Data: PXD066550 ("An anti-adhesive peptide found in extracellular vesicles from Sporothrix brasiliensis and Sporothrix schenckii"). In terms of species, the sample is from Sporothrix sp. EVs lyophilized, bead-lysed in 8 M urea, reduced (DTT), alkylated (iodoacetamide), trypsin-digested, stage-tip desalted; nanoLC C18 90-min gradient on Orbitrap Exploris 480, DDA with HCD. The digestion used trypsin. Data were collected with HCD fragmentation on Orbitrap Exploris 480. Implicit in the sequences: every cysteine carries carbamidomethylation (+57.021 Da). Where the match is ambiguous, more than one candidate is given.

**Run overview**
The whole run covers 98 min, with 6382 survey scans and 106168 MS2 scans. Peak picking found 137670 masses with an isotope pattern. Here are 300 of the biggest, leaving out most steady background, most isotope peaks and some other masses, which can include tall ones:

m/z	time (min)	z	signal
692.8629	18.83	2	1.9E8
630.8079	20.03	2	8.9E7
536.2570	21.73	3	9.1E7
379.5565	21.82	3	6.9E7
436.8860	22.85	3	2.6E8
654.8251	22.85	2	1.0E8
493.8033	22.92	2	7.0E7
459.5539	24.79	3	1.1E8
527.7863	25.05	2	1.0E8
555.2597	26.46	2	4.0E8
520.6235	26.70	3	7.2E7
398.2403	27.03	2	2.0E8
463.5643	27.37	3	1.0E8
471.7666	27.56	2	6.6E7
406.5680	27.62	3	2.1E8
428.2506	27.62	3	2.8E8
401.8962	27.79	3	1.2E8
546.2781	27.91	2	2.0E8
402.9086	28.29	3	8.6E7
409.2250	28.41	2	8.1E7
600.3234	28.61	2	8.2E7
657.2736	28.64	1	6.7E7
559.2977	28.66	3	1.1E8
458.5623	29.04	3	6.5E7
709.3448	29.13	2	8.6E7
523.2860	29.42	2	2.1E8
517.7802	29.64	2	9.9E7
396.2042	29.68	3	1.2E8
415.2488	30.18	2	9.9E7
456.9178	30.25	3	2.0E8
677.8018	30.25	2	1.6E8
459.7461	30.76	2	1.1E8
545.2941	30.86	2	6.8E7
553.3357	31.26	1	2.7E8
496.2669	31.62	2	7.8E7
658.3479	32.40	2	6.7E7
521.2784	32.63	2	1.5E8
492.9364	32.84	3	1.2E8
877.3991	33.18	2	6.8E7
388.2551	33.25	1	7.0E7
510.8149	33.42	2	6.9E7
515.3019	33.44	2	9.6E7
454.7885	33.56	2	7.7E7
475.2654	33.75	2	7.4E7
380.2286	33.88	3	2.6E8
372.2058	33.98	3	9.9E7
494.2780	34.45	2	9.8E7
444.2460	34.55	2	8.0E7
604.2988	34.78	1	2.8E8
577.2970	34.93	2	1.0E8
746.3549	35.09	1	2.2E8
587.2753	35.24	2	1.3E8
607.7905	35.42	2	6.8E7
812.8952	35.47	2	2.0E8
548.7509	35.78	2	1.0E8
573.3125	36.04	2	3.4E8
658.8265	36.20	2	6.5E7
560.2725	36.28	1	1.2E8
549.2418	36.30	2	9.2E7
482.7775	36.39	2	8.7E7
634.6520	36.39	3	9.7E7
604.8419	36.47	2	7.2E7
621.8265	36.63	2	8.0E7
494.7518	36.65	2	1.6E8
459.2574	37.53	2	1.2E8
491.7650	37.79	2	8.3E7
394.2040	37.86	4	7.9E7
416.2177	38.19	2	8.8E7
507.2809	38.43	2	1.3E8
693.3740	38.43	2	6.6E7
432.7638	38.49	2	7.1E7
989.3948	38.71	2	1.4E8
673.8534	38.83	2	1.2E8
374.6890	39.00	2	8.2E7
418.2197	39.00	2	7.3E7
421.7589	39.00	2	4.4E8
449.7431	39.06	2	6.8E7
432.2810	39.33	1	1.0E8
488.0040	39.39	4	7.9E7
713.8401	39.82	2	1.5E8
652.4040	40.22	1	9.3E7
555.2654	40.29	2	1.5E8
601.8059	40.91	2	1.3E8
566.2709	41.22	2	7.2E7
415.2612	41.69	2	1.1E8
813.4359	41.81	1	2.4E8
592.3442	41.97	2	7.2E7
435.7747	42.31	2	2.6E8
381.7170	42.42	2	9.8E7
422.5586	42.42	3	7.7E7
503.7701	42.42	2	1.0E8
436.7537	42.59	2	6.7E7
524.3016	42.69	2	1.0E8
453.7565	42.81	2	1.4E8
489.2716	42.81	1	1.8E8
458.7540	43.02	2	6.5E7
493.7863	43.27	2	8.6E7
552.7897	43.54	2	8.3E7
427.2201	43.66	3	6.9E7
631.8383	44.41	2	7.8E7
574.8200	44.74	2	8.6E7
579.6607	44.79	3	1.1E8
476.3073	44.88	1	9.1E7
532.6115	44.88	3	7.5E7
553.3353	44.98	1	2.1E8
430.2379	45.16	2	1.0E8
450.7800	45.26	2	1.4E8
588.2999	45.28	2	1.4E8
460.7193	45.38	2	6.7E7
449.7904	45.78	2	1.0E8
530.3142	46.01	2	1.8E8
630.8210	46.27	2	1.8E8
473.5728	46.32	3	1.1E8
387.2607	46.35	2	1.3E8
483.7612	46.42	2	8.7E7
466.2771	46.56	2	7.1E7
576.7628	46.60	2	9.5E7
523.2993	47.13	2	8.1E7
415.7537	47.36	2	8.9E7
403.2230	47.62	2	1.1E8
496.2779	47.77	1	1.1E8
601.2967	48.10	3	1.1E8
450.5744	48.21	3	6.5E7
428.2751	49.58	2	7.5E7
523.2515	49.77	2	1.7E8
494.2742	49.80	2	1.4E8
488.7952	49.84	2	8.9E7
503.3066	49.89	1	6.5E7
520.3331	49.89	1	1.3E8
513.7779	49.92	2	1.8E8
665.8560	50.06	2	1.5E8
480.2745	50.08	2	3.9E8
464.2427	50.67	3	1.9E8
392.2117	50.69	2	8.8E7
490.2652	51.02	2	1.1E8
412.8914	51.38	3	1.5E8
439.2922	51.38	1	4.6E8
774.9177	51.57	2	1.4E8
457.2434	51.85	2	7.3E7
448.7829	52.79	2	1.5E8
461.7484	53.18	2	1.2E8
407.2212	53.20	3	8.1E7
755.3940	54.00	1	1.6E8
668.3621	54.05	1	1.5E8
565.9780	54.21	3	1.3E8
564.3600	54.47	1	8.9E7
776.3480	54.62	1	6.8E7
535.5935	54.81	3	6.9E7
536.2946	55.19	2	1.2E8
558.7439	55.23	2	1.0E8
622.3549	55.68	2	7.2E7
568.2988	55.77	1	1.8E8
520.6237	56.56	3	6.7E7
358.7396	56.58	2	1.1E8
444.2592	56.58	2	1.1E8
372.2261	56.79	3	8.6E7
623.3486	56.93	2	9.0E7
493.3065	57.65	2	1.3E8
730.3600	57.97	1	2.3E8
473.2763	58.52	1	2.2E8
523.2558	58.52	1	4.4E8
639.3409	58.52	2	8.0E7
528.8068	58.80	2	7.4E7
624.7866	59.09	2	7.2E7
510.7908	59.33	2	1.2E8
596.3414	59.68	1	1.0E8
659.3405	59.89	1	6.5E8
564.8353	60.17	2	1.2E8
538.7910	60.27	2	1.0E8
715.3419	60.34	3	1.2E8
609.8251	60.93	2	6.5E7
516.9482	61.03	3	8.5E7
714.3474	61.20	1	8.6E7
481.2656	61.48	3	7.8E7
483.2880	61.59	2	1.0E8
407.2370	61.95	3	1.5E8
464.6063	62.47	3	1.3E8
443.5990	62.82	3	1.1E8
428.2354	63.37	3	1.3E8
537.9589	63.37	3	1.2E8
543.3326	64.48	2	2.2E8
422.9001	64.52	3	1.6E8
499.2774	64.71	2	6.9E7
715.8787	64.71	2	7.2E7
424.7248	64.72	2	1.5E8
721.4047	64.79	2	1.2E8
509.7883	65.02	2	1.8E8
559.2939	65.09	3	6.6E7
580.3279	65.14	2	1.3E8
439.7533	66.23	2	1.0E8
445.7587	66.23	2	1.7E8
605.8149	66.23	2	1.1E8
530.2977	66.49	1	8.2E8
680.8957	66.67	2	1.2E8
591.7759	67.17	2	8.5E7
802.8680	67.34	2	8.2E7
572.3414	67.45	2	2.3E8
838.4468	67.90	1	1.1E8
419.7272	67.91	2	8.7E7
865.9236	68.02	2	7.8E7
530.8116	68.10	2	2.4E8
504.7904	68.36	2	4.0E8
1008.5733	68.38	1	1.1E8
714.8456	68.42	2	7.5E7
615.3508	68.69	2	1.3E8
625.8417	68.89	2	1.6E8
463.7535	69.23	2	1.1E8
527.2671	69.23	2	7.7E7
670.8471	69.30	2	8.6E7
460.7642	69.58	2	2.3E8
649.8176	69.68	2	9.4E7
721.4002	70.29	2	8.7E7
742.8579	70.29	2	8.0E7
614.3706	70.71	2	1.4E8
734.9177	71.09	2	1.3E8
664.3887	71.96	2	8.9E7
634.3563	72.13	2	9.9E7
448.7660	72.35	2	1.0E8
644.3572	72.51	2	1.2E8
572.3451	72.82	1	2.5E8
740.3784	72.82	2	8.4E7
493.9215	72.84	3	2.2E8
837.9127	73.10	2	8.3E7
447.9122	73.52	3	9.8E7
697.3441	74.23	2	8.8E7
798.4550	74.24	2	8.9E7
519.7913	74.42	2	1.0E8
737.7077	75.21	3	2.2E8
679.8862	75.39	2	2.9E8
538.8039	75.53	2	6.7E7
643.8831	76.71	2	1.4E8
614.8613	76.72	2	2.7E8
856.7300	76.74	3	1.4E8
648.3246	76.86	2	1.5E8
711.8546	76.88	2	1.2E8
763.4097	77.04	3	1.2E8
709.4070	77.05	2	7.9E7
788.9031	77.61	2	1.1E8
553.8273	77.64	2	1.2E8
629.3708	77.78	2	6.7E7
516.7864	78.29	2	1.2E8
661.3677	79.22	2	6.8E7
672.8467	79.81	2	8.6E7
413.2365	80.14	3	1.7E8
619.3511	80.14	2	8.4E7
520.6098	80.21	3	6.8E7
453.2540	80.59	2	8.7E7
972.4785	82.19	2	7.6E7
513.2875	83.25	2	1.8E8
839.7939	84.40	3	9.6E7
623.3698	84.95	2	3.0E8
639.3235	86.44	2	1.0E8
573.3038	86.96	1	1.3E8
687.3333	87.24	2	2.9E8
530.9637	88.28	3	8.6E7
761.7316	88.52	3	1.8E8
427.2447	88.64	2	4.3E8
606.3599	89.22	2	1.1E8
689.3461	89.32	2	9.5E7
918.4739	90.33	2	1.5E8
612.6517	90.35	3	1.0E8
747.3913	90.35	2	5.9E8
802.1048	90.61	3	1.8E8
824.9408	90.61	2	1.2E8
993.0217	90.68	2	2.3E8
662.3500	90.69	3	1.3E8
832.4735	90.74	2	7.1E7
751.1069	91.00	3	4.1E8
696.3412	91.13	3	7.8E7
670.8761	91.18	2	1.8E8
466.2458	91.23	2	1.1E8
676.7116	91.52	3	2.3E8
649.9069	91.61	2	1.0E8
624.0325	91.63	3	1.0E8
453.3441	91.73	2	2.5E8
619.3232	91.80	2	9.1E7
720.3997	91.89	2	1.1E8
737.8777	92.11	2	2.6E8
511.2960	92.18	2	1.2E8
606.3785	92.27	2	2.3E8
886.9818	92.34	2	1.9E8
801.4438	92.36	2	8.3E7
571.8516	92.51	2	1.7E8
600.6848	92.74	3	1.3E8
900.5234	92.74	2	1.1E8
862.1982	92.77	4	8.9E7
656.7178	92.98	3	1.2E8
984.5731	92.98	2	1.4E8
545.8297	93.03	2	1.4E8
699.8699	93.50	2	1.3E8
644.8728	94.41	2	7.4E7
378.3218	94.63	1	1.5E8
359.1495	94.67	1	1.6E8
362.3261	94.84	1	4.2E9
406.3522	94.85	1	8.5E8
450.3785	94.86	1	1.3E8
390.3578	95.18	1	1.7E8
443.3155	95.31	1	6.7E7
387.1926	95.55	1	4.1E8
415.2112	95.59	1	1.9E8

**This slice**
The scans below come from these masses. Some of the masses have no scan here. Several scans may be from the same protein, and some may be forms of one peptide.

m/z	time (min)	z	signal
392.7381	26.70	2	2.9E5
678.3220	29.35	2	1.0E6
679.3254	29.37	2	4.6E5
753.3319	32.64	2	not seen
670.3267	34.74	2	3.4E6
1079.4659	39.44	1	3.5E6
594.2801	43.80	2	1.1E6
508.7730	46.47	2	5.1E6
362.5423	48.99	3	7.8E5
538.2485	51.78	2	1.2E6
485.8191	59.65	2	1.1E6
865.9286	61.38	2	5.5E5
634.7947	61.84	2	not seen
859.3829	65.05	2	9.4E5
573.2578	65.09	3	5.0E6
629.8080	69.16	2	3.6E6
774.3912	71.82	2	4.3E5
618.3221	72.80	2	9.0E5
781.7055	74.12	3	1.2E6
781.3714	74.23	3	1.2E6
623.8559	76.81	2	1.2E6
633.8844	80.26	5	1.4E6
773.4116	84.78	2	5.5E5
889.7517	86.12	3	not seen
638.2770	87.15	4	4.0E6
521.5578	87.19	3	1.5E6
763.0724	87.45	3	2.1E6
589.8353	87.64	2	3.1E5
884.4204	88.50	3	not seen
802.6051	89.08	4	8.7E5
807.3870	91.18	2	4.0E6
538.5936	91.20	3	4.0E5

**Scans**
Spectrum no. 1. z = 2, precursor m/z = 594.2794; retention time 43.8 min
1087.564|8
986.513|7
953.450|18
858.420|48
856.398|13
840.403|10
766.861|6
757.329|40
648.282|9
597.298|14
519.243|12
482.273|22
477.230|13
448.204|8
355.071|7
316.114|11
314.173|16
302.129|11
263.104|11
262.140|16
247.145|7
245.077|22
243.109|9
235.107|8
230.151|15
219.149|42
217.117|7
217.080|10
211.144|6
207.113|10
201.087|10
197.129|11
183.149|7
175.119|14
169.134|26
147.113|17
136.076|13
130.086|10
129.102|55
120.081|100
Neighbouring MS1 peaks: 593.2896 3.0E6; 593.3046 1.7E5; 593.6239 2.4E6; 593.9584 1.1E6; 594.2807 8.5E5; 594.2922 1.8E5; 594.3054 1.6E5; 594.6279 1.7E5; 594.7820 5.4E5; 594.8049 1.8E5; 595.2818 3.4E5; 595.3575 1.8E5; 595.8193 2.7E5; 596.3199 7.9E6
Annotation:
| m/z | ion |
|---|---|
| 175.119 | y(1) +R |
| 597.298 | y(5) |
| 757.329 | y(6) +C |
| 856.398 | y(7) +V |
| 953.450 | y(8) +P |
| 477.230 | y(8)++ |
| 235.107 | b(2) +FS |
| 207.113 | a(2) |
| 120.081 | immonium F |
| 136.076 | immonium Y |
Top hit: FSPVCTASYR, probability 0.90
From: DNA-directed RNA polymerases I and III subunit RPAC1 (RPC40, A0ABP0DJ04, Sporothrix epigloea)

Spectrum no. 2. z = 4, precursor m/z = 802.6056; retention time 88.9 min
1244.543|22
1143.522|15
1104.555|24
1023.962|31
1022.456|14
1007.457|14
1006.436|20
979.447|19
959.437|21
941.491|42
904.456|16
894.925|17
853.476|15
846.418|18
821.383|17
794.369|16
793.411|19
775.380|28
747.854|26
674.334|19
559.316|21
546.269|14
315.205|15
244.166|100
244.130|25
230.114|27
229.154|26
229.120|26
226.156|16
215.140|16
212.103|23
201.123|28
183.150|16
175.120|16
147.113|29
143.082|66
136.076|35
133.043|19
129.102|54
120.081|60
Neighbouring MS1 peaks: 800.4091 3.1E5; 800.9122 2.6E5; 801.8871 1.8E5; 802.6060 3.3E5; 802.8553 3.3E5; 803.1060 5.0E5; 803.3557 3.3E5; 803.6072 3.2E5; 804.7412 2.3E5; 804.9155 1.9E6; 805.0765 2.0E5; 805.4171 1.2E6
Annotation:
| m/z | ion |
|---|---|
| 147.113 | y(1) +K |
| 244.166 | y(2) +P |
| 315.205 | y(3) +A |
| 546.269 | y(5) +CA |
| 674.334 | y(6) +Q |
| 775.380 | y(7) +T |
| 846.418 | y(8) +A |
| 1006.436 | y(9) +C |
| 1143.522 | y(10) +H |
| 1244.543 | y(11) +T |
| 747.854 | y(13)++ +HL |
| 821.383 | y(14)++ +F |
| 894.925 | y(15)++ +F |
| 959.437 | y(16)++ +E |
| 1023.962 | y(17)++ +E |
| 979.447 | y(25)+++ |
| 1022.456 | y(26)+++ +E |
| 143.082 | b(1) +(carb)-V |
| 129.102 | y(1)-H2O |
| 226.156 | y(2)-H2O |
| 244.130 | a(2) |
| 201.123 | VE-CO internal |
| 212.103 | TQ-H2O internal |
| 215.140 | LT internal |
| 229.120 | VE internal |
| 230.114 | TQ internal |
| 120.081 | immonium F |
| 133.043 | immonium C(cam) |
Top hit: (carb)-VENGSKEDCVEEFFHLTHCATQCAAPK, probability 0.45 / VENGSK(carb)EDCVEEFFHLTHCATQCAAPK, probability 0.15
The peaks do not settle the modification site.
From: Cytochrome b-c1 complex subunit 6, mitochondrial (QCR6, A0ABP0BB24, Sporothrix eucalyptigena), if the peptide is right

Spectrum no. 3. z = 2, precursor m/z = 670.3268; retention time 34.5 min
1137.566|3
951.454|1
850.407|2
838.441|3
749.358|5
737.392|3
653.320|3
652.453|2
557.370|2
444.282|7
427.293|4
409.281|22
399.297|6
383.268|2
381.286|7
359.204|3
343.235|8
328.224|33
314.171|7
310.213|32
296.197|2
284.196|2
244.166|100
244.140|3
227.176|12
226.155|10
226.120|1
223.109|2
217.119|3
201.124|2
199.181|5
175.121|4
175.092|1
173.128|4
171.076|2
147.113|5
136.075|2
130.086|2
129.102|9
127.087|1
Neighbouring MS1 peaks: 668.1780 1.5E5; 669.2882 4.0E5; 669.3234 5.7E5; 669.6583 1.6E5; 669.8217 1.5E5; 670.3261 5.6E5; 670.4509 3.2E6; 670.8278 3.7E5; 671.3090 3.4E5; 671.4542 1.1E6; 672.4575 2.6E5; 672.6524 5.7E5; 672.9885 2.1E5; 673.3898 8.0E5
Annotation:
| m/z | ion |
|---|---|
| 175.121 | y(1) +R |
| 737.392 | y(6) |
| 838.441 | y(7) +T |
| 1137.566 | y(10) +GNQ |
| 175.092 | a(2) |
| 136.075 | immonium Y |
Top hit: MAGNQTSAQYLR, probability 0.90
From: SWI/SNF and RSC complex subunit Ssr2 (ssr2, A0ABP0BJA0, Sporothrix eucalyptigena)

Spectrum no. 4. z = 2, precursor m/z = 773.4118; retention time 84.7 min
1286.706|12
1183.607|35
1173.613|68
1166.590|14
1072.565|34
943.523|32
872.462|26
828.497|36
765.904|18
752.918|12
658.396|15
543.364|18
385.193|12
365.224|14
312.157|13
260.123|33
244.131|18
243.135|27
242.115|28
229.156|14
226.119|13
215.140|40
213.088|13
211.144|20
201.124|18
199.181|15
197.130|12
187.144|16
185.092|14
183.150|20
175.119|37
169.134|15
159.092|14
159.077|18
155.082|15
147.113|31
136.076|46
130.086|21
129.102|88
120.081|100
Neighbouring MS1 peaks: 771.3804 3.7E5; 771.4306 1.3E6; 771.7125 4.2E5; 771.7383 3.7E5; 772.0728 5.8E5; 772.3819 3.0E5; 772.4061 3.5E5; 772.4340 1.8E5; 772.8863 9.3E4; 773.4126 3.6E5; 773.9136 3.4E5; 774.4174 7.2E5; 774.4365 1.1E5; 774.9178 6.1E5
Annotation:
| m/z | ion |
|---|---|
| 175.119 | y(1) +R |
| 543.364 | y(5) |
| 658.396 | y(6) +D |
| 828.497 | y(8) +GL |
| 943.523 | y(9) +D |
| 1072.565 | y(10) +E |
| 1173.613 | y(11) +T |
| 1286.706 | y(12) +L |
| 159.077 | b(2) +TG |
| 260.123 | b(3) +T |
| 242.115 | b(3)-H2O |
Top hit: TGTLTEDGLDVLGVR, probability 0.99
From: Cation-transporting ATPase (SEUCBS140593_001458, A0ABP0AYC7, Sporothrix eucalyptigena)

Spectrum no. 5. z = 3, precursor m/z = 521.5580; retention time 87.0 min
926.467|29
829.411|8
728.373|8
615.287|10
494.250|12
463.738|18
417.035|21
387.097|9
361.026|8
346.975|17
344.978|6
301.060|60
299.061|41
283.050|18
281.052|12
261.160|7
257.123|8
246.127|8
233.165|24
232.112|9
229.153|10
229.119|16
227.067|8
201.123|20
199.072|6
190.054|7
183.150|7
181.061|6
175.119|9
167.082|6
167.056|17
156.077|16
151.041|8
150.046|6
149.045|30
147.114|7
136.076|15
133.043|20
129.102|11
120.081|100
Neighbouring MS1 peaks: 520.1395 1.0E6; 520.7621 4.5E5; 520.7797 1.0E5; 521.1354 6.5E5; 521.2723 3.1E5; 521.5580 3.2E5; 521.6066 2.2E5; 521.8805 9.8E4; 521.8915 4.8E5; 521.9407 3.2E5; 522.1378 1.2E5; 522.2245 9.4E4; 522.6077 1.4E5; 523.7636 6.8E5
Annotation:
| m/z | ion |
|---|---|
| 156.077 | y(1) +H |
| 257.123 | y(2) +T |
| 227.067 | b(2)-H2O |
| 387.097 | b(3)-H2O |
| 120.081 | immonium F |
| 133.043 | immonium C(cam) |
Top hit: EDCVEEFFHLTH, probability 0.50
From: Cytochrome b-c1 complex subunit 6, mitochondrial (QCR6, A0ABP0BB24, Sporothrix eucalyptigena), if the peptide is right

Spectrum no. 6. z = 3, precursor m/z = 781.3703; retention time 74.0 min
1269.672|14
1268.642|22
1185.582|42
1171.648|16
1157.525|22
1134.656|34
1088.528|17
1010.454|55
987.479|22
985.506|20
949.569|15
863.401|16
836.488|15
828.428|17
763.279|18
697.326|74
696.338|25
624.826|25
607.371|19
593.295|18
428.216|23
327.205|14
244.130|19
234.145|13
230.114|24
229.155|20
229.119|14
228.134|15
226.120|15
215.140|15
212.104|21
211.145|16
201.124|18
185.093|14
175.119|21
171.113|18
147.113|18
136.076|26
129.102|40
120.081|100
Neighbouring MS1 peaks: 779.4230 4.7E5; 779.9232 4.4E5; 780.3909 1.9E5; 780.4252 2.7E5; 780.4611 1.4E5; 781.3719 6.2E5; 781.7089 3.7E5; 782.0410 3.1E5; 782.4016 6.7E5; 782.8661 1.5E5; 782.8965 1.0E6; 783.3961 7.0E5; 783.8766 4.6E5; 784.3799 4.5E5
Annotation:
| m/z | ion |
|---|---|
| 147.113 | y(1) +K |
| 987.479 | y(8) |
| 1088.528 | y(9) +T |
| 1185.582 | y(10) +P |
| 593.295 | y(10)++ |
| 697.326 | b(7) |
| 1010.454 | b(10) +PSE |
| 1157.525 | b(11) +F |
| 129.102 | y(1)-H2O |
| 863.401 | b(9)-H2O |
| 185.093 | PS internal |
| 215.140 | TL internal |
| 120.081 | immonium F |
| 136.076 | immonium Y |
Top hit: RPAADADPSEFPTSFDYNTLK, probability 0.90
From: DNA-directed RNA polymerases I and III subunit RPAC1 (RPC40, A0ABP0DJ04, Sporothrix epigloea)

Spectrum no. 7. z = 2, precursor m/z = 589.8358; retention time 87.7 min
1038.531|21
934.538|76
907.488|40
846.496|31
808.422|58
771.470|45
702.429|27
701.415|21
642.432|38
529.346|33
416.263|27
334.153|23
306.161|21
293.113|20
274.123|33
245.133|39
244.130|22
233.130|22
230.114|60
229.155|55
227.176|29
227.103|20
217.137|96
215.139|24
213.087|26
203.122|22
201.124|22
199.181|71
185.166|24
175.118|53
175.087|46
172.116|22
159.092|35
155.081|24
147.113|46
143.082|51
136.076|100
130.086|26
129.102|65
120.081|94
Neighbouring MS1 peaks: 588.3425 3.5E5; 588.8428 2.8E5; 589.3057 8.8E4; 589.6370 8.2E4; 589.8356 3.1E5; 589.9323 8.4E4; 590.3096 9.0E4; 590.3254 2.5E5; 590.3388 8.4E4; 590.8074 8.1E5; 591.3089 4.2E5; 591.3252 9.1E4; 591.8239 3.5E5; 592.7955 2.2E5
Annotation:
| m/z | ion |
|---|---|
| 175.118 | y(1) +R |
| 416.263 | y(4) +GIA |
| 529.346 | y(5) +I |
| 642.432 | y(6) +L |
| 771.470 | y(7) +E |
| 934.538 | y(8) +Y |
| 245.133 | b(2) +ML |
| 217.137 | a(2) |
| 136.076 | immonium Y |
Top hit: MLYELIGIAR, probability 0.98
From: Uncharacterized protein (SEUCBS140593_007852, A0ABP0CH60, Sporothrix eucalyptigena)

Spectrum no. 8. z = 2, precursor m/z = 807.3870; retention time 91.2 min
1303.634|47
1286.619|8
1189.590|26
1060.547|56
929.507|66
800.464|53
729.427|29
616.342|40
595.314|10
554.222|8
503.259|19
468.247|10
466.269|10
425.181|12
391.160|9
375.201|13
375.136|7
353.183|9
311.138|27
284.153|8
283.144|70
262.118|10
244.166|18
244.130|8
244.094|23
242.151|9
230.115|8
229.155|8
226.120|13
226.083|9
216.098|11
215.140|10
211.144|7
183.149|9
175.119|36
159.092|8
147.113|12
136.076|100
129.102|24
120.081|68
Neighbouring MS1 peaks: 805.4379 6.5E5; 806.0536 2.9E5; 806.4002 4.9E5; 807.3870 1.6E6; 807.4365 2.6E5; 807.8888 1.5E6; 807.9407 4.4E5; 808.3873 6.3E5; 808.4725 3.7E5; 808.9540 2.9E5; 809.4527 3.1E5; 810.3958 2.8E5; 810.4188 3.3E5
Annotation:
| m/z | ion |
|---|---|
| 175.119 | y(1) +R |
| 375.201 | y(3) +AE |
| 503.259 | y(4) +Q |
| 616.342 | y(5) +L |
| 729.427 | y(6) +I |
| 800.464 | y(7) +A |
| 929.507 | y(8) +E |
| 1060.547 | y(9) +M |
| 1189.590 | y(10) +E |
| 1303.634 | y(11) +N |
| 311.138 | b(2) +YF |
| 425.181 | b(3) +N |
| 554.222 | b(4) +E |
| 283.144 | a(2) |
| 216.098 | NE-CO internal |
| 226.083 | NE-H2O internal |
| 242.151 | LQ internal |
| 244.094 | NE internal |
| 262.118 | FN internal |
| 375.136 | NEM internal |
| 391.160 | FNE internal |
| 120.081 | immonium F |
| 136.076 | immonium Y |
Top hit: YFNEMEAILQAER, probability 0.99
From: SWI/SNF and RSC complex subunit Ssr2 (ssr2, A0ABP0BJA0, Sporothrix eucalyptigena)

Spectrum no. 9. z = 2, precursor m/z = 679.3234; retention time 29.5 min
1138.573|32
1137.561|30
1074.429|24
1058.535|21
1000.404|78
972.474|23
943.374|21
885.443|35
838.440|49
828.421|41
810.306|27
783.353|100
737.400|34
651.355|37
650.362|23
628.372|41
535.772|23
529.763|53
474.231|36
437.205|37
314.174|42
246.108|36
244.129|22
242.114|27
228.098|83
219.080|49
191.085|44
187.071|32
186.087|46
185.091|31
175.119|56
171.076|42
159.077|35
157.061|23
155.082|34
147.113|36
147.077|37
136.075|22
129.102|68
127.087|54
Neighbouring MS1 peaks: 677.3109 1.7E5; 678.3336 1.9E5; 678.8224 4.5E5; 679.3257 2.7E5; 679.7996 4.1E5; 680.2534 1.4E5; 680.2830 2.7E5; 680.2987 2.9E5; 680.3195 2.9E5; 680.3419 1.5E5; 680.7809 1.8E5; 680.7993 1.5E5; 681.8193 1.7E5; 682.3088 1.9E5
Annotation:
| m/z | ion |
|---|---|
| 175.119 | y(1) +R |
| 650.362 | y(5) |
| 737.400 | y(6) +S |
| 838.440 | y(7) +T |
| 1137.561 | y(10) +GNQ |
| 219.080 | b(2) +M(ox)A |
| 155.082 | b(2)-CH4SO |
| 191.085 | a(2) |
| 136.075 | immonium Y |
| 1138.573 | y(10) isotope |
Top hit: M(ox)AGNQTSAQYLR isolated at M+2, probability 0.75
From: SWI/SNF and RSC complex subunit Ssr2 (ssr2, A0ABP0BJA0, Sporothrix eucalyptigena), if the peptide is right

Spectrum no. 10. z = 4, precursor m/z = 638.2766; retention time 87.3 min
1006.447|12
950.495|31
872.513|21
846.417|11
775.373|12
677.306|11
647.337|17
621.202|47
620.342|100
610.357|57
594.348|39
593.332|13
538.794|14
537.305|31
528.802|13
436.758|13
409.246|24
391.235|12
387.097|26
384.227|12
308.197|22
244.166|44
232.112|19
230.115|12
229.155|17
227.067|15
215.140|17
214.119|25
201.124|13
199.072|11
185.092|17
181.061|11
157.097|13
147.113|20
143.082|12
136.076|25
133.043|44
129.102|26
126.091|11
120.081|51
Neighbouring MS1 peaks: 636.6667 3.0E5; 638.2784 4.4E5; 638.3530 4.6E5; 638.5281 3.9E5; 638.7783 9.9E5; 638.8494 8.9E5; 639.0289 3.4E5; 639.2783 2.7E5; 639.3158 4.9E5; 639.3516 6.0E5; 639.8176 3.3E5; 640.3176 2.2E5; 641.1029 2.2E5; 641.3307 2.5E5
Annotation:
| m/z | ion |
|---|---|
| 147.113 | y(1) +K |
| 244.166 | y(2) +P |
| 775.373 | y(7) |
| 846.417 | y(8) +A |
| 1006.447 | y(9) +C |
| 129.102 | y(1)-H2O |
| 227.067 | b(2)-H2O |
| 387.097 | b(3)-H2O |
| 120.081 | immonium F |
| 133.043 | immonium C(cam) |
Top hit: EDCVEEFFHLTHCATQCAAPK, probability 0.90
From: Cytochrome b-c1 complex subunit 6, mitochondrial (QCR6, A0ABP0BB24, Sporothrix eucalyptigena)

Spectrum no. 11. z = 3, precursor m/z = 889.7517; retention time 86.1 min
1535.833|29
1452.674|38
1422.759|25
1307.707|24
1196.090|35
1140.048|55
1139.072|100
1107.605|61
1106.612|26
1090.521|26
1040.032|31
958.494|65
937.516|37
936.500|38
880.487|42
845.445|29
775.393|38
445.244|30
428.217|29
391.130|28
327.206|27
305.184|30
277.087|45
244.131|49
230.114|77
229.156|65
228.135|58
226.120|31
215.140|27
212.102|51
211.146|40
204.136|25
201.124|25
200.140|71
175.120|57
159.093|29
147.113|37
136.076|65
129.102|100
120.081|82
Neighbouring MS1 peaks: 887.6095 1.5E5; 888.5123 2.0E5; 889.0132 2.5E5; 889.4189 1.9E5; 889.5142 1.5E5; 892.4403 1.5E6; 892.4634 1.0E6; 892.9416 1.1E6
Annotation:
| m/z | ion |
|---|---|
| 175.120 | y(1) +R |
| 958.494 | y(17)++ |
| 1040.032 | y(18)++ +Y |
| 1139.072 | y(20)++ +PT |
| 1196.090 | y(21)++ +N |
| 277.087 | b(2) +M(ox)E |
| 391.130 | b(3) +N |
| 136.076 | immonium Y |
| 159.093 | immonium W |
Top hit: M(ox)ENPTYSSVLDRDAPWSDAELVR, probability 0.60
From: SWI/SNF and RSC complex subunit Ssr2 (ssr2, A0ABP0BJA0, Sporothrix eucalyptigena), if the peptide is right

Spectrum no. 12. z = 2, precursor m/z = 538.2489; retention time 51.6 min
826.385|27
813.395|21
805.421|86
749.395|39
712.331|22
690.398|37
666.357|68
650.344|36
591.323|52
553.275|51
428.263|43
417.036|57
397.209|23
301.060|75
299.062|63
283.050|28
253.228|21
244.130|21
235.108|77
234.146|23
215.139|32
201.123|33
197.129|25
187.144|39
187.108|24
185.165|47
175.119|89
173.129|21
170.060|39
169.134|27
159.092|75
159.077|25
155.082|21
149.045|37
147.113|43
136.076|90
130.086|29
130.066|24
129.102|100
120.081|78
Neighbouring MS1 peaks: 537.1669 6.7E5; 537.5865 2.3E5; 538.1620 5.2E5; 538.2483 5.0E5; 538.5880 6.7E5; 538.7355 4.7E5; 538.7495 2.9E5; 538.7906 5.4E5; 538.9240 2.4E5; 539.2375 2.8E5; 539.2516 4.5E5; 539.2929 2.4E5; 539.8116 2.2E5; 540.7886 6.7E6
Annotation:
| m/z | ion |
|---|---|
| 175.119 | y(1) +R |
| 553.275 | y(4) +NTY |
| 666.357 | y(5) +I |
| 813.395 | y(6) +M(ox) |
| 749.395 | y(6)-CH4SO |
| 235.108 | a(2) |
| 120.081 | immonium F |
| 136.076 | immonium Y |
Top hit: DFM(ox)INTYR, probability 0.99
From: SWI/SNF and RSC complex subunit Ssr2 (ssr2, A0ABP0BJA0, Sporothrix eucalyptigena)

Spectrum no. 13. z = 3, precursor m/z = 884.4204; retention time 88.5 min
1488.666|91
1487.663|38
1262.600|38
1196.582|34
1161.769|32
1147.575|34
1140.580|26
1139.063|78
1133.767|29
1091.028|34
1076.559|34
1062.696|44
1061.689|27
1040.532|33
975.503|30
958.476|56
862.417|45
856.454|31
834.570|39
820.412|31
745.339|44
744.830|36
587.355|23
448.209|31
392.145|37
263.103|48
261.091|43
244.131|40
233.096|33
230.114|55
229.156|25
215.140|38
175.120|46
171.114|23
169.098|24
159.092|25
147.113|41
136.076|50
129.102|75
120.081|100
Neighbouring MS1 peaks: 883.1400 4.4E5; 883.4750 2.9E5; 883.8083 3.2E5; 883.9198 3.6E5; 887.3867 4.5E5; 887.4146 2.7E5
Annotation:
| m/z | ion |
|---|---|
| 175.120 | y(1) +R |
| 587.355 | y(5) |
| 975.503 | y(8) +WSD |
| 958.476 | y(17)++ |
| 1139.063 | y(20)++ +PTY |
| 261.091 | b(2) +ME |
| 233.096 | a(2) |
| 136.076 | immonium Y |
| 159.092 | immonium W |
Top hit: MENPTYSSVLDRDAPWSDAELVR, probability 0.90
From: SWI/SNF and RSC complex subunit Ssr2 (ssr2, A0ABP0BJA0, Sporothrix eucalyptigena)

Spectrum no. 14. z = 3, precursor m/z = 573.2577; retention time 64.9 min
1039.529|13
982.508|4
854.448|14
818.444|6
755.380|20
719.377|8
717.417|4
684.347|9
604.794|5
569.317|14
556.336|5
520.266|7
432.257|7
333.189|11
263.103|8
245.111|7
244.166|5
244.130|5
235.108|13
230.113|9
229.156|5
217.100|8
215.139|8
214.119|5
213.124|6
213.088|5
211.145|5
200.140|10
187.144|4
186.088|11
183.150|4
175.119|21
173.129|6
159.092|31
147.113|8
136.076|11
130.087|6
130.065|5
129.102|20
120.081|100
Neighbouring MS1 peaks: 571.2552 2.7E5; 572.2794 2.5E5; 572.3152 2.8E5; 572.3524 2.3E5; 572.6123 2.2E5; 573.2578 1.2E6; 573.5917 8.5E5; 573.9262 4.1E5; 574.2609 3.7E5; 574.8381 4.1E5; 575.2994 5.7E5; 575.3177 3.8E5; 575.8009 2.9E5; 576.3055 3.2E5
Annotation:
| m/z | ion |
|---|---|
| 175.119 | y(1) +R |
| 333.189 | y(3) +GT |
| 432.257 | y(4) +V |
| 569.317 | y(5) +H |
| 684.347 | y(6) +D |
| 755.380 | y(7) +A |
| 854.448 | y(8) +V |
| 982.508 | y(9) +Q |
| 1039.529 | y(10) +G |
| 520.266 | y(10)++ |
| 263.103 | b(2) +FD |
| 604.794 | y(11)-NH3++ |
| 235.108 | a(2) |
| 186.088 | GQ internal |
| 120.081 | immonium F |
| 159.092 | immonium W |
Top hit: FDDDWGQVADHVGTR, probability 0.99
From: SWI/SNF and RSC complex subunit Ssr2 (ssr2, A0ABP0BJA0, Sporothrix eucalyptigena)

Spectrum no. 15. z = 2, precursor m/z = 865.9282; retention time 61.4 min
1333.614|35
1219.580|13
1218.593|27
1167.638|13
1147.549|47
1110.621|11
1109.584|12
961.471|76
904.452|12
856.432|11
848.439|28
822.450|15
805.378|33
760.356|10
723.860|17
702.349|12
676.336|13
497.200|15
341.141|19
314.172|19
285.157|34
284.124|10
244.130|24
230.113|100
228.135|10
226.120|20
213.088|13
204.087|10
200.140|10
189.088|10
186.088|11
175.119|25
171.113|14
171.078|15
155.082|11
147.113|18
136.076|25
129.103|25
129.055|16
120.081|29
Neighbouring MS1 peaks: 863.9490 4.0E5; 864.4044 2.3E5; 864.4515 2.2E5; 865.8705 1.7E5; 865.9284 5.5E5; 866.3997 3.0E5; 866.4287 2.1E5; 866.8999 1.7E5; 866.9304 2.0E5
Annotation:
| m/z | ion |
|---|---|
| 175.119 | y(1) +R |
| 676.336 | y(6) |
| 805.378 | y(7) +E |
| 904.452 | y(8) +V |
| 961.471 | y(9) +G |
| 1147.549 | y(10) +W |
| 1218.593 | y(11) +A |
| 1333.614 | y(12) +D |
| 723.860 | y(13)++ +I |
| 171.113 | b(2) +VA |
| 285.157 | b(3) +N |
Top hit: VANIDAWGVESAQNTR, probability 0.99
From: Lysophospholipid acyltransferase (ale1, A0ABP0BV02, Sporothrix eucalyptigena)

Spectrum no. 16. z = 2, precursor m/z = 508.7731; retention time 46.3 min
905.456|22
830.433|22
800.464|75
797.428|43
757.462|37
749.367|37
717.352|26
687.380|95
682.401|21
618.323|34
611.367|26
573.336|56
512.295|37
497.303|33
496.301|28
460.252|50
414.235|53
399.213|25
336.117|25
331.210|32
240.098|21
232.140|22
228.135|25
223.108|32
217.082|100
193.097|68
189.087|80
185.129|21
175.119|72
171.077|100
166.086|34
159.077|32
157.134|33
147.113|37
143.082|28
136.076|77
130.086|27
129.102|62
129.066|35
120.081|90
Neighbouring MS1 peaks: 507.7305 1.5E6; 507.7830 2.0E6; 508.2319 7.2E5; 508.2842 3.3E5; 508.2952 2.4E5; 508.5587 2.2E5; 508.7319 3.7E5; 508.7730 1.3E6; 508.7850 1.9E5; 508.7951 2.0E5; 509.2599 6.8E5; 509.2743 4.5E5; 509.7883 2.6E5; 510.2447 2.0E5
Annotation:
| m/z | ion |
|---|---|
| 175.119 | y(1) +R |
| 232.140 | y(2) +G |
| 331.210 | y(3) +V |
| 460.252 | y(4) +E |
| 573.336 | y(5) +L |
| 687.380 | y(6) +N |
| 800.464 | y(7) +L |
| 217.082 | b(2) +SE |
| 189.087 | a(2) |
Top hit: SELNLEVGR, probability 0.99
From: SWI/SNF and RSC complex subunit Ssr2 (ssr2, A0ABP0BJA0, Sporothrix eucalyptigena)

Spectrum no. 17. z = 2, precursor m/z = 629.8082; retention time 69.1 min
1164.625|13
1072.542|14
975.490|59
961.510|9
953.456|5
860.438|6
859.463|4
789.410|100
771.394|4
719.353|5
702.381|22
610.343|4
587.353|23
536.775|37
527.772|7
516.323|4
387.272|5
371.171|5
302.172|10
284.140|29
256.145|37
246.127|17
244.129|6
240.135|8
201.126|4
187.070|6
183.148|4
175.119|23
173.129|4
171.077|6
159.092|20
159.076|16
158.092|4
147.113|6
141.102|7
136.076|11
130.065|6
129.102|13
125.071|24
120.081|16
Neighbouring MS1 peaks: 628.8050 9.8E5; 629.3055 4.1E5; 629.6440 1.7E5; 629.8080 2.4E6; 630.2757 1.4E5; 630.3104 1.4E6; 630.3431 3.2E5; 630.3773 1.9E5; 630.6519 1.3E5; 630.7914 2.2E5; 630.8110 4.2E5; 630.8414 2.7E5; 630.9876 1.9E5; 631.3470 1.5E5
Against scan 13, this peptide measures about 1392.64 Da lighter. Shared peaks include that scan's y(1), y(5) and y(8).
Annotation:
| m/z | ion |
|---|---|
| 175.119 | y(1) +R |
| 387.272 | y(3) +LV |
| 587.353 | y(5) +AE |
| 702.381 | y(6) +D |
| 789.410 | y(7) +S |
| 975.490 | y(8) +W |
| 1072.542 | y(9) +P |
| 536.775 | y(9)++ |
| 187.070 | b(2) +DA |
| 158.092 | y(1)-NH3 |
| 771.394 | y(7)-H2O |
| 527.772 | y(9)-H2O++ |
| 159.076 | a(2) |
| 256.145 | PW-CO internal |
| 284.140 | PW internal |
| 371.171 | PWS internal |
| 159.092 | immonium W |
Top hit: DAPWSDAELVR, probability 0.99
From: SWI/SNF and RSC complex subunit Ssr2 (ssr2, A0ABP0BJA0, Sporothrix eucalyptigena)

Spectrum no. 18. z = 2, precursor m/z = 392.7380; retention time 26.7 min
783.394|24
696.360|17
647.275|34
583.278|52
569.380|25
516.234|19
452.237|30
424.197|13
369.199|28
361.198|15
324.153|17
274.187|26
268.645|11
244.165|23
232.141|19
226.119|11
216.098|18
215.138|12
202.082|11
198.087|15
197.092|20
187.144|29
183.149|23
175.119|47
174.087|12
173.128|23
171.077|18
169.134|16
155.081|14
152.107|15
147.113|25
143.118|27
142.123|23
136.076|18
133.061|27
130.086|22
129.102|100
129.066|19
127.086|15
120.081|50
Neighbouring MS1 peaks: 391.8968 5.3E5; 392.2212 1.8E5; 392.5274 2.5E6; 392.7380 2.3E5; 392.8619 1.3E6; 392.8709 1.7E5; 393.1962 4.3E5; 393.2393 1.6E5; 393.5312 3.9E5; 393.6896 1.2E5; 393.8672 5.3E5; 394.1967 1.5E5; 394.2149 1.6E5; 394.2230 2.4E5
Annotation:
| m/z | ion |
|---|---|
| 175.119 | y(1) +R |
| 569.380 | y(5) |
| 216.098 | b(2) +QS |
| 198.087 | b(2)-H2O |
Top hit: QSPALIR, probability 0.25 / QSPALLR, probability 0.25 / QSPAILR, probability 0.25
I/L variants: identical fragment masses.
From: Cytochrome c oxidase assembly factor 3 (SEUCBS140593_002374, A0ABP0B5V2, Sporothrix eucalyptigena), if the peptide is right

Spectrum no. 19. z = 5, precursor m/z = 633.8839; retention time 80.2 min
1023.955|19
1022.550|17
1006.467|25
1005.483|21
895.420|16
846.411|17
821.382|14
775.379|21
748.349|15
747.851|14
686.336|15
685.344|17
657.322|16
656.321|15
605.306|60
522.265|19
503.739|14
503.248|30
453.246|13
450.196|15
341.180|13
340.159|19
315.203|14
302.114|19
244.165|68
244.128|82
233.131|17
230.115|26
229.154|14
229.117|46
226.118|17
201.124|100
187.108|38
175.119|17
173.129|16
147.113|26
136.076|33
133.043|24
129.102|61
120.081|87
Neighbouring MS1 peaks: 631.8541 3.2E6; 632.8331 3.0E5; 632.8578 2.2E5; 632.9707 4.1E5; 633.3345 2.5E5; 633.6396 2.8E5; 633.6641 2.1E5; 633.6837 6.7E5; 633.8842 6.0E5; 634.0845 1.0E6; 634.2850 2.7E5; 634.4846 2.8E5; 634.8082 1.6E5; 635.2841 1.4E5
Annotation:
| m/z | ion |
|---|---|
| 147.113 | y(1) +K |
| 244.165 | y(2) +P |
| 315.203 | y(3) +A |
| 775.379 | y(7) |
| 846.411 | y(8) +A |
| 747.851 | y(13)++ |
| 821.382 | y(14)++ +F |
| 1023.955 | y(17)++ +EEF |
| 229.117 | b(2) +VE |
| 129.102 | y(1)-H2O |
| 201.124 | a(2) |
| 120.081 | immonium F |
| 133.043 | immonium C(cam) |
| 748.349 | y(13)++ isotope |
Top hit: VENGSKEDCVEEFFHLTHCATQCAAPK isolated at M+1, probability 0.65 / VEN(deam)GSKEDCVEEFFHLTHCATQCAAPK, probability 0.25
The 1 Da shift has two readings: isotope or deamidation.
From: Cytochrome b-c1 complex subunit 6, mitochondrial (QCR6, A0ABP0BB24, Sporothrix eucalyptigena)

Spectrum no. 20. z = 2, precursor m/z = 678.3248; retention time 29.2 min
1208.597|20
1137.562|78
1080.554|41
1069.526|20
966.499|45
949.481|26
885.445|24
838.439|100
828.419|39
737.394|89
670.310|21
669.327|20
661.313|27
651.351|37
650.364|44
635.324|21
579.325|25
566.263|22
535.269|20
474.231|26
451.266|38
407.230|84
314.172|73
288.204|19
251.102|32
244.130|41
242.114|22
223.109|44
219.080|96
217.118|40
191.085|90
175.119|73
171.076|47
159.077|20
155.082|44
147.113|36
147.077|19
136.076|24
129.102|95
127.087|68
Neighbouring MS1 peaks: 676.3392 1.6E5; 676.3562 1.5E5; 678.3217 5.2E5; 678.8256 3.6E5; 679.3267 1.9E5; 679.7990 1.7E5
Against scan 3, this peptide measures about 16.00 Da heavier. The peaks in common include scan 3's y(1), y(6), y(7) and y(10).
Annotation:
| m/z | ion |
|---|---|
| 175.119 | y(1) +R |
| 288.204 | y(2) +L |
| 451.266 | y(3) +Y |
| 579.325 | y(4) +Q |
| 650.364 | y(5) +A |
| 737.394 | y(6) +S |
| 838.439 | y(7) +T |
| 966.499 | y(8) +Q |
| 1080.554 | y(9) +N |
| 1137.562 | y(10) +G |
| 1208.597 | y(11) +A |
| 219.080 | b(2) +M(ox)A |
| 949.481 | y(8)-NH3 |
| 155.082 | b(2)-CH4SO |
| 191.085 | a(2) |
| 159.077 | SA internal |
| 136.076 | immonium Y |
Top hit: M(ox)AGNQTSAQYLR, probability 0.99
From: SWI/SNF and RSC complex subunit Ssr2 (ssr2, A0ABP0BJA0, Sporothrix eucalyptigena)

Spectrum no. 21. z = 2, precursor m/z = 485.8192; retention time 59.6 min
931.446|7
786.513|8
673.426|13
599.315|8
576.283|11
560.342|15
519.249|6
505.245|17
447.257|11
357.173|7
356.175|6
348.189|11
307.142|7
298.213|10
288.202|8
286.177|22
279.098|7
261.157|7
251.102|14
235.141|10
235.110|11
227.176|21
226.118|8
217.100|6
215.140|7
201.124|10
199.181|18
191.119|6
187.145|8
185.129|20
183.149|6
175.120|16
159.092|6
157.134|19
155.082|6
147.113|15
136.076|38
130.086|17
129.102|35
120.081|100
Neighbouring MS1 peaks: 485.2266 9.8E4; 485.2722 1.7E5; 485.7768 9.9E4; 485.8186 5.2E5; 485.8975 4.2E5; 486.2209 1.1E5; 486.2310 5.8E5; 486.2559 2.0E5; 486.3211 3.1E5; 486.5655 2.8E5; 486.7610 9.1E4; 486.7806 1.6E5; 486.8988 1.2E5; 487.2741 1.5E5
Annotation:
| m/z | ion |
|---|---|
| 147.113 | y(1) +K |
| 261.157 | y(2) +N |
| 348.189 | y(3) +S |
| 447.257 | y(4) +V |
| 560.342 | y(5) +I |
| 673.426 | y(6) +L |
| 786.513 | y(7) +I |
| 185.129 | b(2) +LA |
| 298.213 | b(3) +I |
| 129.102 | y(1)-H2O |
| 130.086 | y(1)-NH3 |
| 157.134 | a(2) |
Top hit: LAILIVSNK, probability 0.99
From: F-actin-capping protein subunit alpha (CAP1, A0ABP0BE07, Sporothrix eucalyptigena)

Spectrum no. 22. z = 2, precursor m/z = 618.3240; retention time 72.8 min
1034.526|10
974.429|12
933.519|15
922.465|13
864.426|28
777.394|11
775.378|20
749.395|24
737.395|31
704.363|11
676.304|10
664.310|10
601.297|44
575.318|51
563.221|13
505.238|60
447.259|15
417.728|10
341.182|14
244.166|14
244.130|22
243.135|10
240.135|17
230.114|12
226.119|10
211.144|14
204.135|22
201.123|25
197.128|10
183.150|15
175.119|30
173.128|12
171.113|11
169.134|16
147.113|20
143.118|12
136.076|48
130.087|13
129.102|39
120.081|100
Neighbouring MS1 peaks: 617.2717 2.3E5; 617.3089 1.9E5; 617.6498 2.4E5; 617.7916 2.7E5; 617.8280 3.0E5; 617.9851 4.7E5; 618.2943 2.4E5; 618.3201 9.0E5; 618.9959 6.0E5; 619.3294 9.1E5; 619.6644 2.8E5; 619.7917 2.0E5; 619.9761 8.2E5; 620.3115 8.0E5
Annotation:
| m/z | ion |
|---|---|
| 175.119 | y(1) +R |
| 664.310 | y(5) |
| 777.394 | y(6) +L |
| 864.426 | y(7) +S |
| 1034.526 | y(9) +GL |
| 201.123 | b(2) +LS |
| 240.135 | b(3)-H2O |
| 173.128 | a(2) |
Top hit: LSGLSLESLCR isolated at M+1, probability 0.90
From: Mitochondrial 54S ribosomal protein YmL19 (MRPL19, A0ABP0DG84, Sporothrix epigloea)

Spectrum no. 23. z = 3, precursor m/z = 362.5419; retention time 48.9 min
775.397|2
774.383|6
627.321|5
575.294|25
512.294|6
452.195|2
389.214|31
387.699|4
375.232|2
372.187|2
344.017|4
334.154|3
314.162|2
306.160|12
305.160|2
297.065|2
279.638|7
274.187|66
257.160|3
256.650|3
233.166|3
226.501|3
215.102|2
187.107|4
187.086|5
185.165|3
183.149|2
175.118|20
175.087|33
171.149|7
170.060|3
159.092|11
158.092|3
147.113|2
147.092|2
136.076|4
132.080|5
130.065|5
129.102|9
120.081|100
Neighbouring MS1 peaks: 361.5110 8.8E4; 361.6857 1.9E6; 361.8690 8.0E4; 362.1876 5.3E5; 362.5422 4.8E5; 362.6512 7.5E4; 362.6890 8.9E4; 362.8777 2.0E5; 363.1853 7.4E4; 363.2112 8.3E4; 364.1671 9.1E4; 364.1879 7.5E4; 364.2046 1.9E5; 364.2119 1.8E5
Annotation:
| m/z | ion |
|---|---|
| 175.118 | y(1) +R |
| 274.187 | y(2) +V |
| 375.232 | y(3) +T |
| 512.294 | y(4) +H |
| 256.650 | y(4)++ |
| 627.321 | y(5) +D |
| 314.162 | y(5)++ |
| 774.383 | y(6) +F |
| 387.699 | y(6)++ |
| 158.092 | y(1)-NH3 |
| 257.160 | y(2)-NH3 |
| 305.160 | y(5)-H2O++ |
| 171.149 | a(2) |
| 120.081 | immonium F |
Top hit: VVIFDHTVR, probability 0.99
From: Methyltransferase (SEUCBS140593_010675, A0ABP0D3Q1, Sporothrix eucalyptigena)

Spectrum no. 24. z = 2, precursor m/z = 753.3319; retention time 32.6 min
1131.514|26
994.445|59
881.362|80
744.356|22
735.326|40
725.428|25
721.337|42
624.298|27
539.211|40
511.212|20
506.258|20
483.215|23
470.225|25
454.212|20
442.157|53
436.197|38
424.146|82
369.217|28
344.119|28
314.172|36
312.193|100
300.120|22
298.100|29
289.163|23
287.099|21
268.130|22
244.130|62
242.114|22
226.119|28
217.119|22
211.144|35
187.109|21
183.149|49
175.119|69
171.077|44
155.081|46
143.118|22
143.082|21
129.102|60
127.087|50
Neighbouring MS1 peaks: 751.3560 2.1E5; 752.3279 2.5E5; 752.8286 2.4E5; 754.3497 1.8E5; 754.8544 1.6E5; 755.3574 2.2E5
Annotation:
| m/z | ion |
|---|---|
| 175.119 | y(1) +R |
| 436.197 | y(3) +CT |
| 721.337 | y(6) +GID |
| 881.362 | y(7) +C |
| 994.445 | y(8) +L |
| 1131.514 | y(9) +H |
| 511.212 | b(4) |
| 624.298 | b(5) +L |
| 483.215 | a(4) |
Top hit: VNCHLCGIDCTR isolated at M+1, probability 0.99
From: SWI/SNF and RSC complex subunit Ssr2 (ssr2, A0ABP0BJA0, Sporothrix eucalyptigena)

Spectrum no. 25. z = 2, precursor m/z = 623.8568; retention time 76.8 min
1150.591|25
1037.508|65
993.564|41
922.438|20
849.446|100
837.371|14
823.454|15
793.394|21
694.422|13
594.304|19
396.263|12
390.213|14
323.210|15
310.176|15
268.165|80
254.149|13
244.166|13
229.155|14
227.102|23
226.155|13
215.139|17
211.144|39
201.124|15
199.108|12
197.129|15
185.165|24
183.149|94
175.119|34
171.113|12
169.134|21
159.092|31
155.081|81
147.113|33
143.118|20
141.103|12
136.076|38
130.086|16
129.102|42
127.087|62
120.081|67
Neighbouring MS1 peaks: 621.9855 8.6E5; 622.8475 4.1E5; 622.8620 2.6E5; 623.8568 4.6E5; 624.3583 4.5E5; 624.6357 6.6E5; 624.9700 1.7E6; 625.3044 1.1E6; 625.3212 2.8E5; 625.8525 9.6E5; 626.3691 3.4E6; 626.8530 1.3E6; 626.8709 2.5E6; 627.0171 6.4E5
Annotation:
| m/z | ion |
|---|---|
| 147.113 | y(1) +K |
| 310.176 | y(2) +Y |
| 694.422 | y(6) |
| 823.454 | y(7) +E |
| 993.564 | y(9) +GL |
| 155.081 | b(2) +GP |
| 254.149 | b(3) +V |
| 129.102 | y(1)-H2O |
| 130.086 | y(1)-NH3 |
| 127.087 | a(2) |
| 226.155 | a(3) |
| 136.076 | immonium Y |
Top hit: GPVGLEGLTIYK, probability 0.99
From: glutamate-5-semialdehyde dehydrogenase (PRO2, A0ABP0B958, Sporothrix eucalyptigena)

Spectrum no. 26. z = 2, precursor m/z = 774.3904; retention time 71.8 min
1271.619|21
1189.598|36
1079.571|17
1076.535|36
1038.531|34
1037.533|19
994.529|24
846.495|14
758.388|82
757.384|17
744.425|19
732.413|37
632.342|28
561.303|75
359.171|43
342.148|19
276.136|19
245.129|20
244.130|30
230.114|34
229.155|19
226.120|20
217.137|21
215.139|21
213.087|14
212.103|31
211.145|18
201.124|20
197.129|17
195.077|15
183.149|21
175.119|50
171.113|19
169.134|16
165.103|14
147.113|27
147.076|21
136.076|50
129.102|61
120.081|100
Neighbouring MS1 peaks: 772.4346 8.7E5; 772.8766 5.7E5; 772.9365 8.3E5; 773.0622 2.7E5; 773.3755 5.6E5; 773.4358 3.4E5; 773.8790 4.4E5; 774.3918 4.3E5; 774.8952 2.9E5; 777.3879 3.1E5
Annotation:
| m/z | ion |
|---|---|
| 147.113 | y(1) +K |
| 561.303 | y(5) |
| 632.342 | y(6) +A |
| 1076.535 | y(10) |
| 212.103 | b(2) +NP |
| 359.171 | b(3) +F |
| 129.102 | y(1)-H2O |
| 195.077 | b(2)-NH3 |
| 342.148 | b(3)-NH3 |
| 226.120 | APG internal |
| 120.081 | immonium F |
| 136.076 | immonium Y |
Top hit: NPFIDDTIAPGPYK, probability 0.90
From: Uncharacterized protein (SEPCBS119000_002319, A0ABP0DFJ7, Sporothrix epigloea)

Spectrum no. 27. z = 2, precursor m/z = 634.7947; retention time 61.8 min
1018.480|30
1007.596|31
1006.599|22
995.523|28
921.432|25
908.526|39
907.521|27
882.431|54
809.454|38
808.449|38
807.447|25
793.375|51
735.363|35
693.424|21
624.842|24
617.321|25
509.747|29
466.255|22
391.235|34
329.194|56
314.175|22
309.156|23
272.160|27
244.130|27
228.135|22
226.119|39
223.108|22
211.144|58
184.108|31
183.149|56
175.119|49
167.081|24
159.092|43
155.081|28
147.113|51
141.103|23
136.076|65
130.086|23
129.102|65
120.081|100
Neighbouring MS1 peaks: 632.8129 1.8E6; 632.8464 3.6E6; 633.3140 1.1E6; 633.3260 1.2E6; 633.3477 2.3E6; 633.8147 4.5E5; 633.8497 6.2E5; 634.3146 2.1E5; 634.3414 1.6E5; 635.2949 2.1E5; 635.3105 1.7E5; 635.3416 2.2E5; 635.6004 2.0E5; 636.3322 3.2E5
Annotation:
| m/z | ion |
|---|---|
| 175.119 | y(1) +R |
| 793.375 | y(6) |
| 921.432 | y(7) +Q |
| 1018.480 | y(8) +P |
| 509.747 | y(8)++ |
| 223.108 | a(2) |
| 120.081 | immonium F |
| 136.076 | immonium Y |
| 159.092 | immonium W |
Top hit: YSPQNFWNGR, probability 0.80
From: F-actin-capping protein subunit alpha (CAP1, A0ABP0BE07, Sporothrix eucalyptigena), if the peptide is right

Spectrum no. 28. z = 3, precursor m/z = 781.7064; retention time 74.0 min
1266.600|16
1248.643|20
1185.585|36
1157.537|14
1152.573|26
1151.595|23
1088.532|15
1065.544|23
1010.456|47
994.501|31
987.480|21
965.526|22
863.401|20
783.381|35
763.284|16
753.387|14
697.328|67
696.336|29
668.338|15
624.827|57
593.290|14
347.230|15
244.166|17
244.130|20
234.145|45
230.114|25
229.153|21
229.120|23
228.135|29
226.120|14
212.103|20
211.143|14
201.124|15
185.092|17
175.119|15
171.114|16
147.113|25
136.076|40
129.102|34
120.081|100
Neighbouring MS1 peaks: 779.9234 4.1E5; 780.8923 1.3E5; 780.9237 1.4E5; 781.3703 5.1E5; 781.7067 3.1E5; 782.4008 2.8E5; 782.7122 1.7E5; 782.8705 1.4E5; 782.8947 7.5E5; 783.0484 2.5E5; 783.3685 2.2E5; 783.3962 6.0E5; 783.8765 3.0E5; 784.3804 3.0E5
Annotation:
| m/z | ion |
|---|---|
| 147.113 | y(1) +K |
| 753.387 | y(6) |
| 987.480 | y(8) +SF |
| 1088.532 | y(9) +T |
| 1185.585 | y(10) +P |
| 593.290 | y(10)++ |
| 697.328 | b(7) |
| 1010.456 | b(10) +PSE |
| 1157.537 | b(11) +F |
| 129.102 | y(1)-H2O |
| 863.401 | b(9)-H2O |
| 120.081 | immonium F |
| 136.076 | immonium Y |
Top hit: RPAADADPSEFPTSFDYNTLK isolated at M+1, probability 0.90
From: DNA-directed RNA polymerases I and III subunit RPAC1 (RPC40, A0ABP0DJ04, Sporothrix epigloea)

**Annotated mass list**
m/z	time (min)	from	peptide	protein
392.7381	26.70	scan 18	QSPALIR (only a guess)	Cytochrome c oxidase assembly factor 3 (A0ABP0B5V2), if the peptide is right
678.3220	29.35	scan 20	M(ox)AGNQTSAQYLR	ssr2
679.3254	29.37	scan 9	M(ox)AGNQTSAQYLR isolated at M+2 (uncertain)	ssr2, if the peptide is right
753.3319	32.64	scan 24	VNCHLCGIDCTR isolated at M+1	ssr2
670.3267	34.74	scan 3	MAGNQTSAQYLR	ssr2
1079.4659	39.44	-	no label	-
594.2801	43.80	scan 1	FSPVCTASYR	RPC40
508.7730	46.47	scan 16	SELNLEVGR	ssr2
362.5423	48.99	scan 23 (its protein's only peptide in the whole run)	VVIFDHTVR	Methyltransferase (A0ABP0D3Q1) (rests on one peptide)
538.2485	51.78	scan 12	DFM(ox)INTYR	ssr2
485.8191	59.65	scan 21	LAILIVSNK	CAP1
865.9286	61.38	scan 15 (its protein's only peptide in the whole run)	VANIDAWGVESAQNTR	ale1 (rests on one peptide)
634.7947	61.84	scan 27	YSPQNFWNGR (uncertain)	CAP1, if the peptide is right
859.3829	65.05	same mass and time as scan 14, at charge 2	FDDDWGQVADHVGTR	ssr2
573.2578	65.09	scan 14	FDDDWGQVADHVGTR	ssr2
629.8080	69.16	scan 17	DAPWSDAELVR	ssr2
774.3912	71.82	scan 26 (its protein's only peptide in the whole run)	NPFIDDTIAPGPYK	Uncharacterized protein (A0ABP0DFJ7) (rests on one peptide)
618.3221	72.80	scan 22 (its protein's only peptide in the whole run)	LSGLSLESLCR isolated at M+1	MRPL19 (rests on one peptide)
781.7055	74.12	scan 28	RPAADADPSEFPTSFDYNTLK isolated at M+1	RPC40
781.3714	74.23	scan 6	RPAADADPSEFPTSFDYNTLK	RPC40
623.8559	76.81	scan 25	GPVGLEGLTIYK	PRO2
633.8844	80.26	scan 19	VENGSKEDCVEEFFHLTHCATQCAAPK isolated at M+1 (uncertain)	QCR6
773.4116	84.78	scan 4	TGTLTEDGLDVLGVR	Cation-transporting ATPase (A0ABP0AYC7)
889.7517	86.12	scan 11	M(ox)ENPTYSSVLDRDAPWSDAELVR (uncertain)	ssr2, if the peptide is right
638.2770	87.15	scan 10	EDCVEEFFHLTHCATQCAAPK	QCR6
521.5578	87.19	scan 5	EDCVEEFFHLTH (only a guess)	QCR6, if the peptide is right
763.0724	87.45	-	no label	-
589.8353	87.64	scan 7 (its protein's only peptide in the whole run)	MLYELIGIAR	Uncharacterized protein (A0ABP0CH60) (rests on one peptide)
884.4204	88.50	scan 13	MENPTYSSVLDRDAPWSDAELVR	ssr2
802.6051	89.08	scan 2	(carb)-VENGSKEDCVEEFFHLTHCATQCAAPK (only a guess)	QCR6, if the peptide is right
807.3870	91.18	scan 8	YFNEMEAILQAER	ssr2
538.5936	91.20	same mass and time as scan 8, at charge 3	YFNEMEAILQAER	ssr2

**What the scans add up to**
- Scans 1, 6 and 28: 2 peptides of DNA-directed RNA polymerases I and III subunit RPAC1 (RPC40, A0ABP0DJ04, Sporothrix epigloea). These scans cover residues 135-155 and 242-251 of its 376 residues.
- Scans 3, 8, 12, 13, 14, 16, 17, 20 and 24: 8 peptides of SWI/SNF and RSC complex subunit Ssr2 (ssr2, A0ABP0BJA0, Sporothrix eucalyptigena). These scans cover residues 225-232, 331-339, 392-403, 431-465, 473-487 and 682-694 of its 773 residues. Scans 9 and 11 may belong here too.
- Scans 10 and 19: 2 peptides of Cytochrome b-c1 complex subunit 6, mitochondrial (QCR6, A0ABP0BB24, Sporothrix eucalyptigena). These scans cover residues 90-116 of its 122 residues. Scans 2 and 5 may belong here too.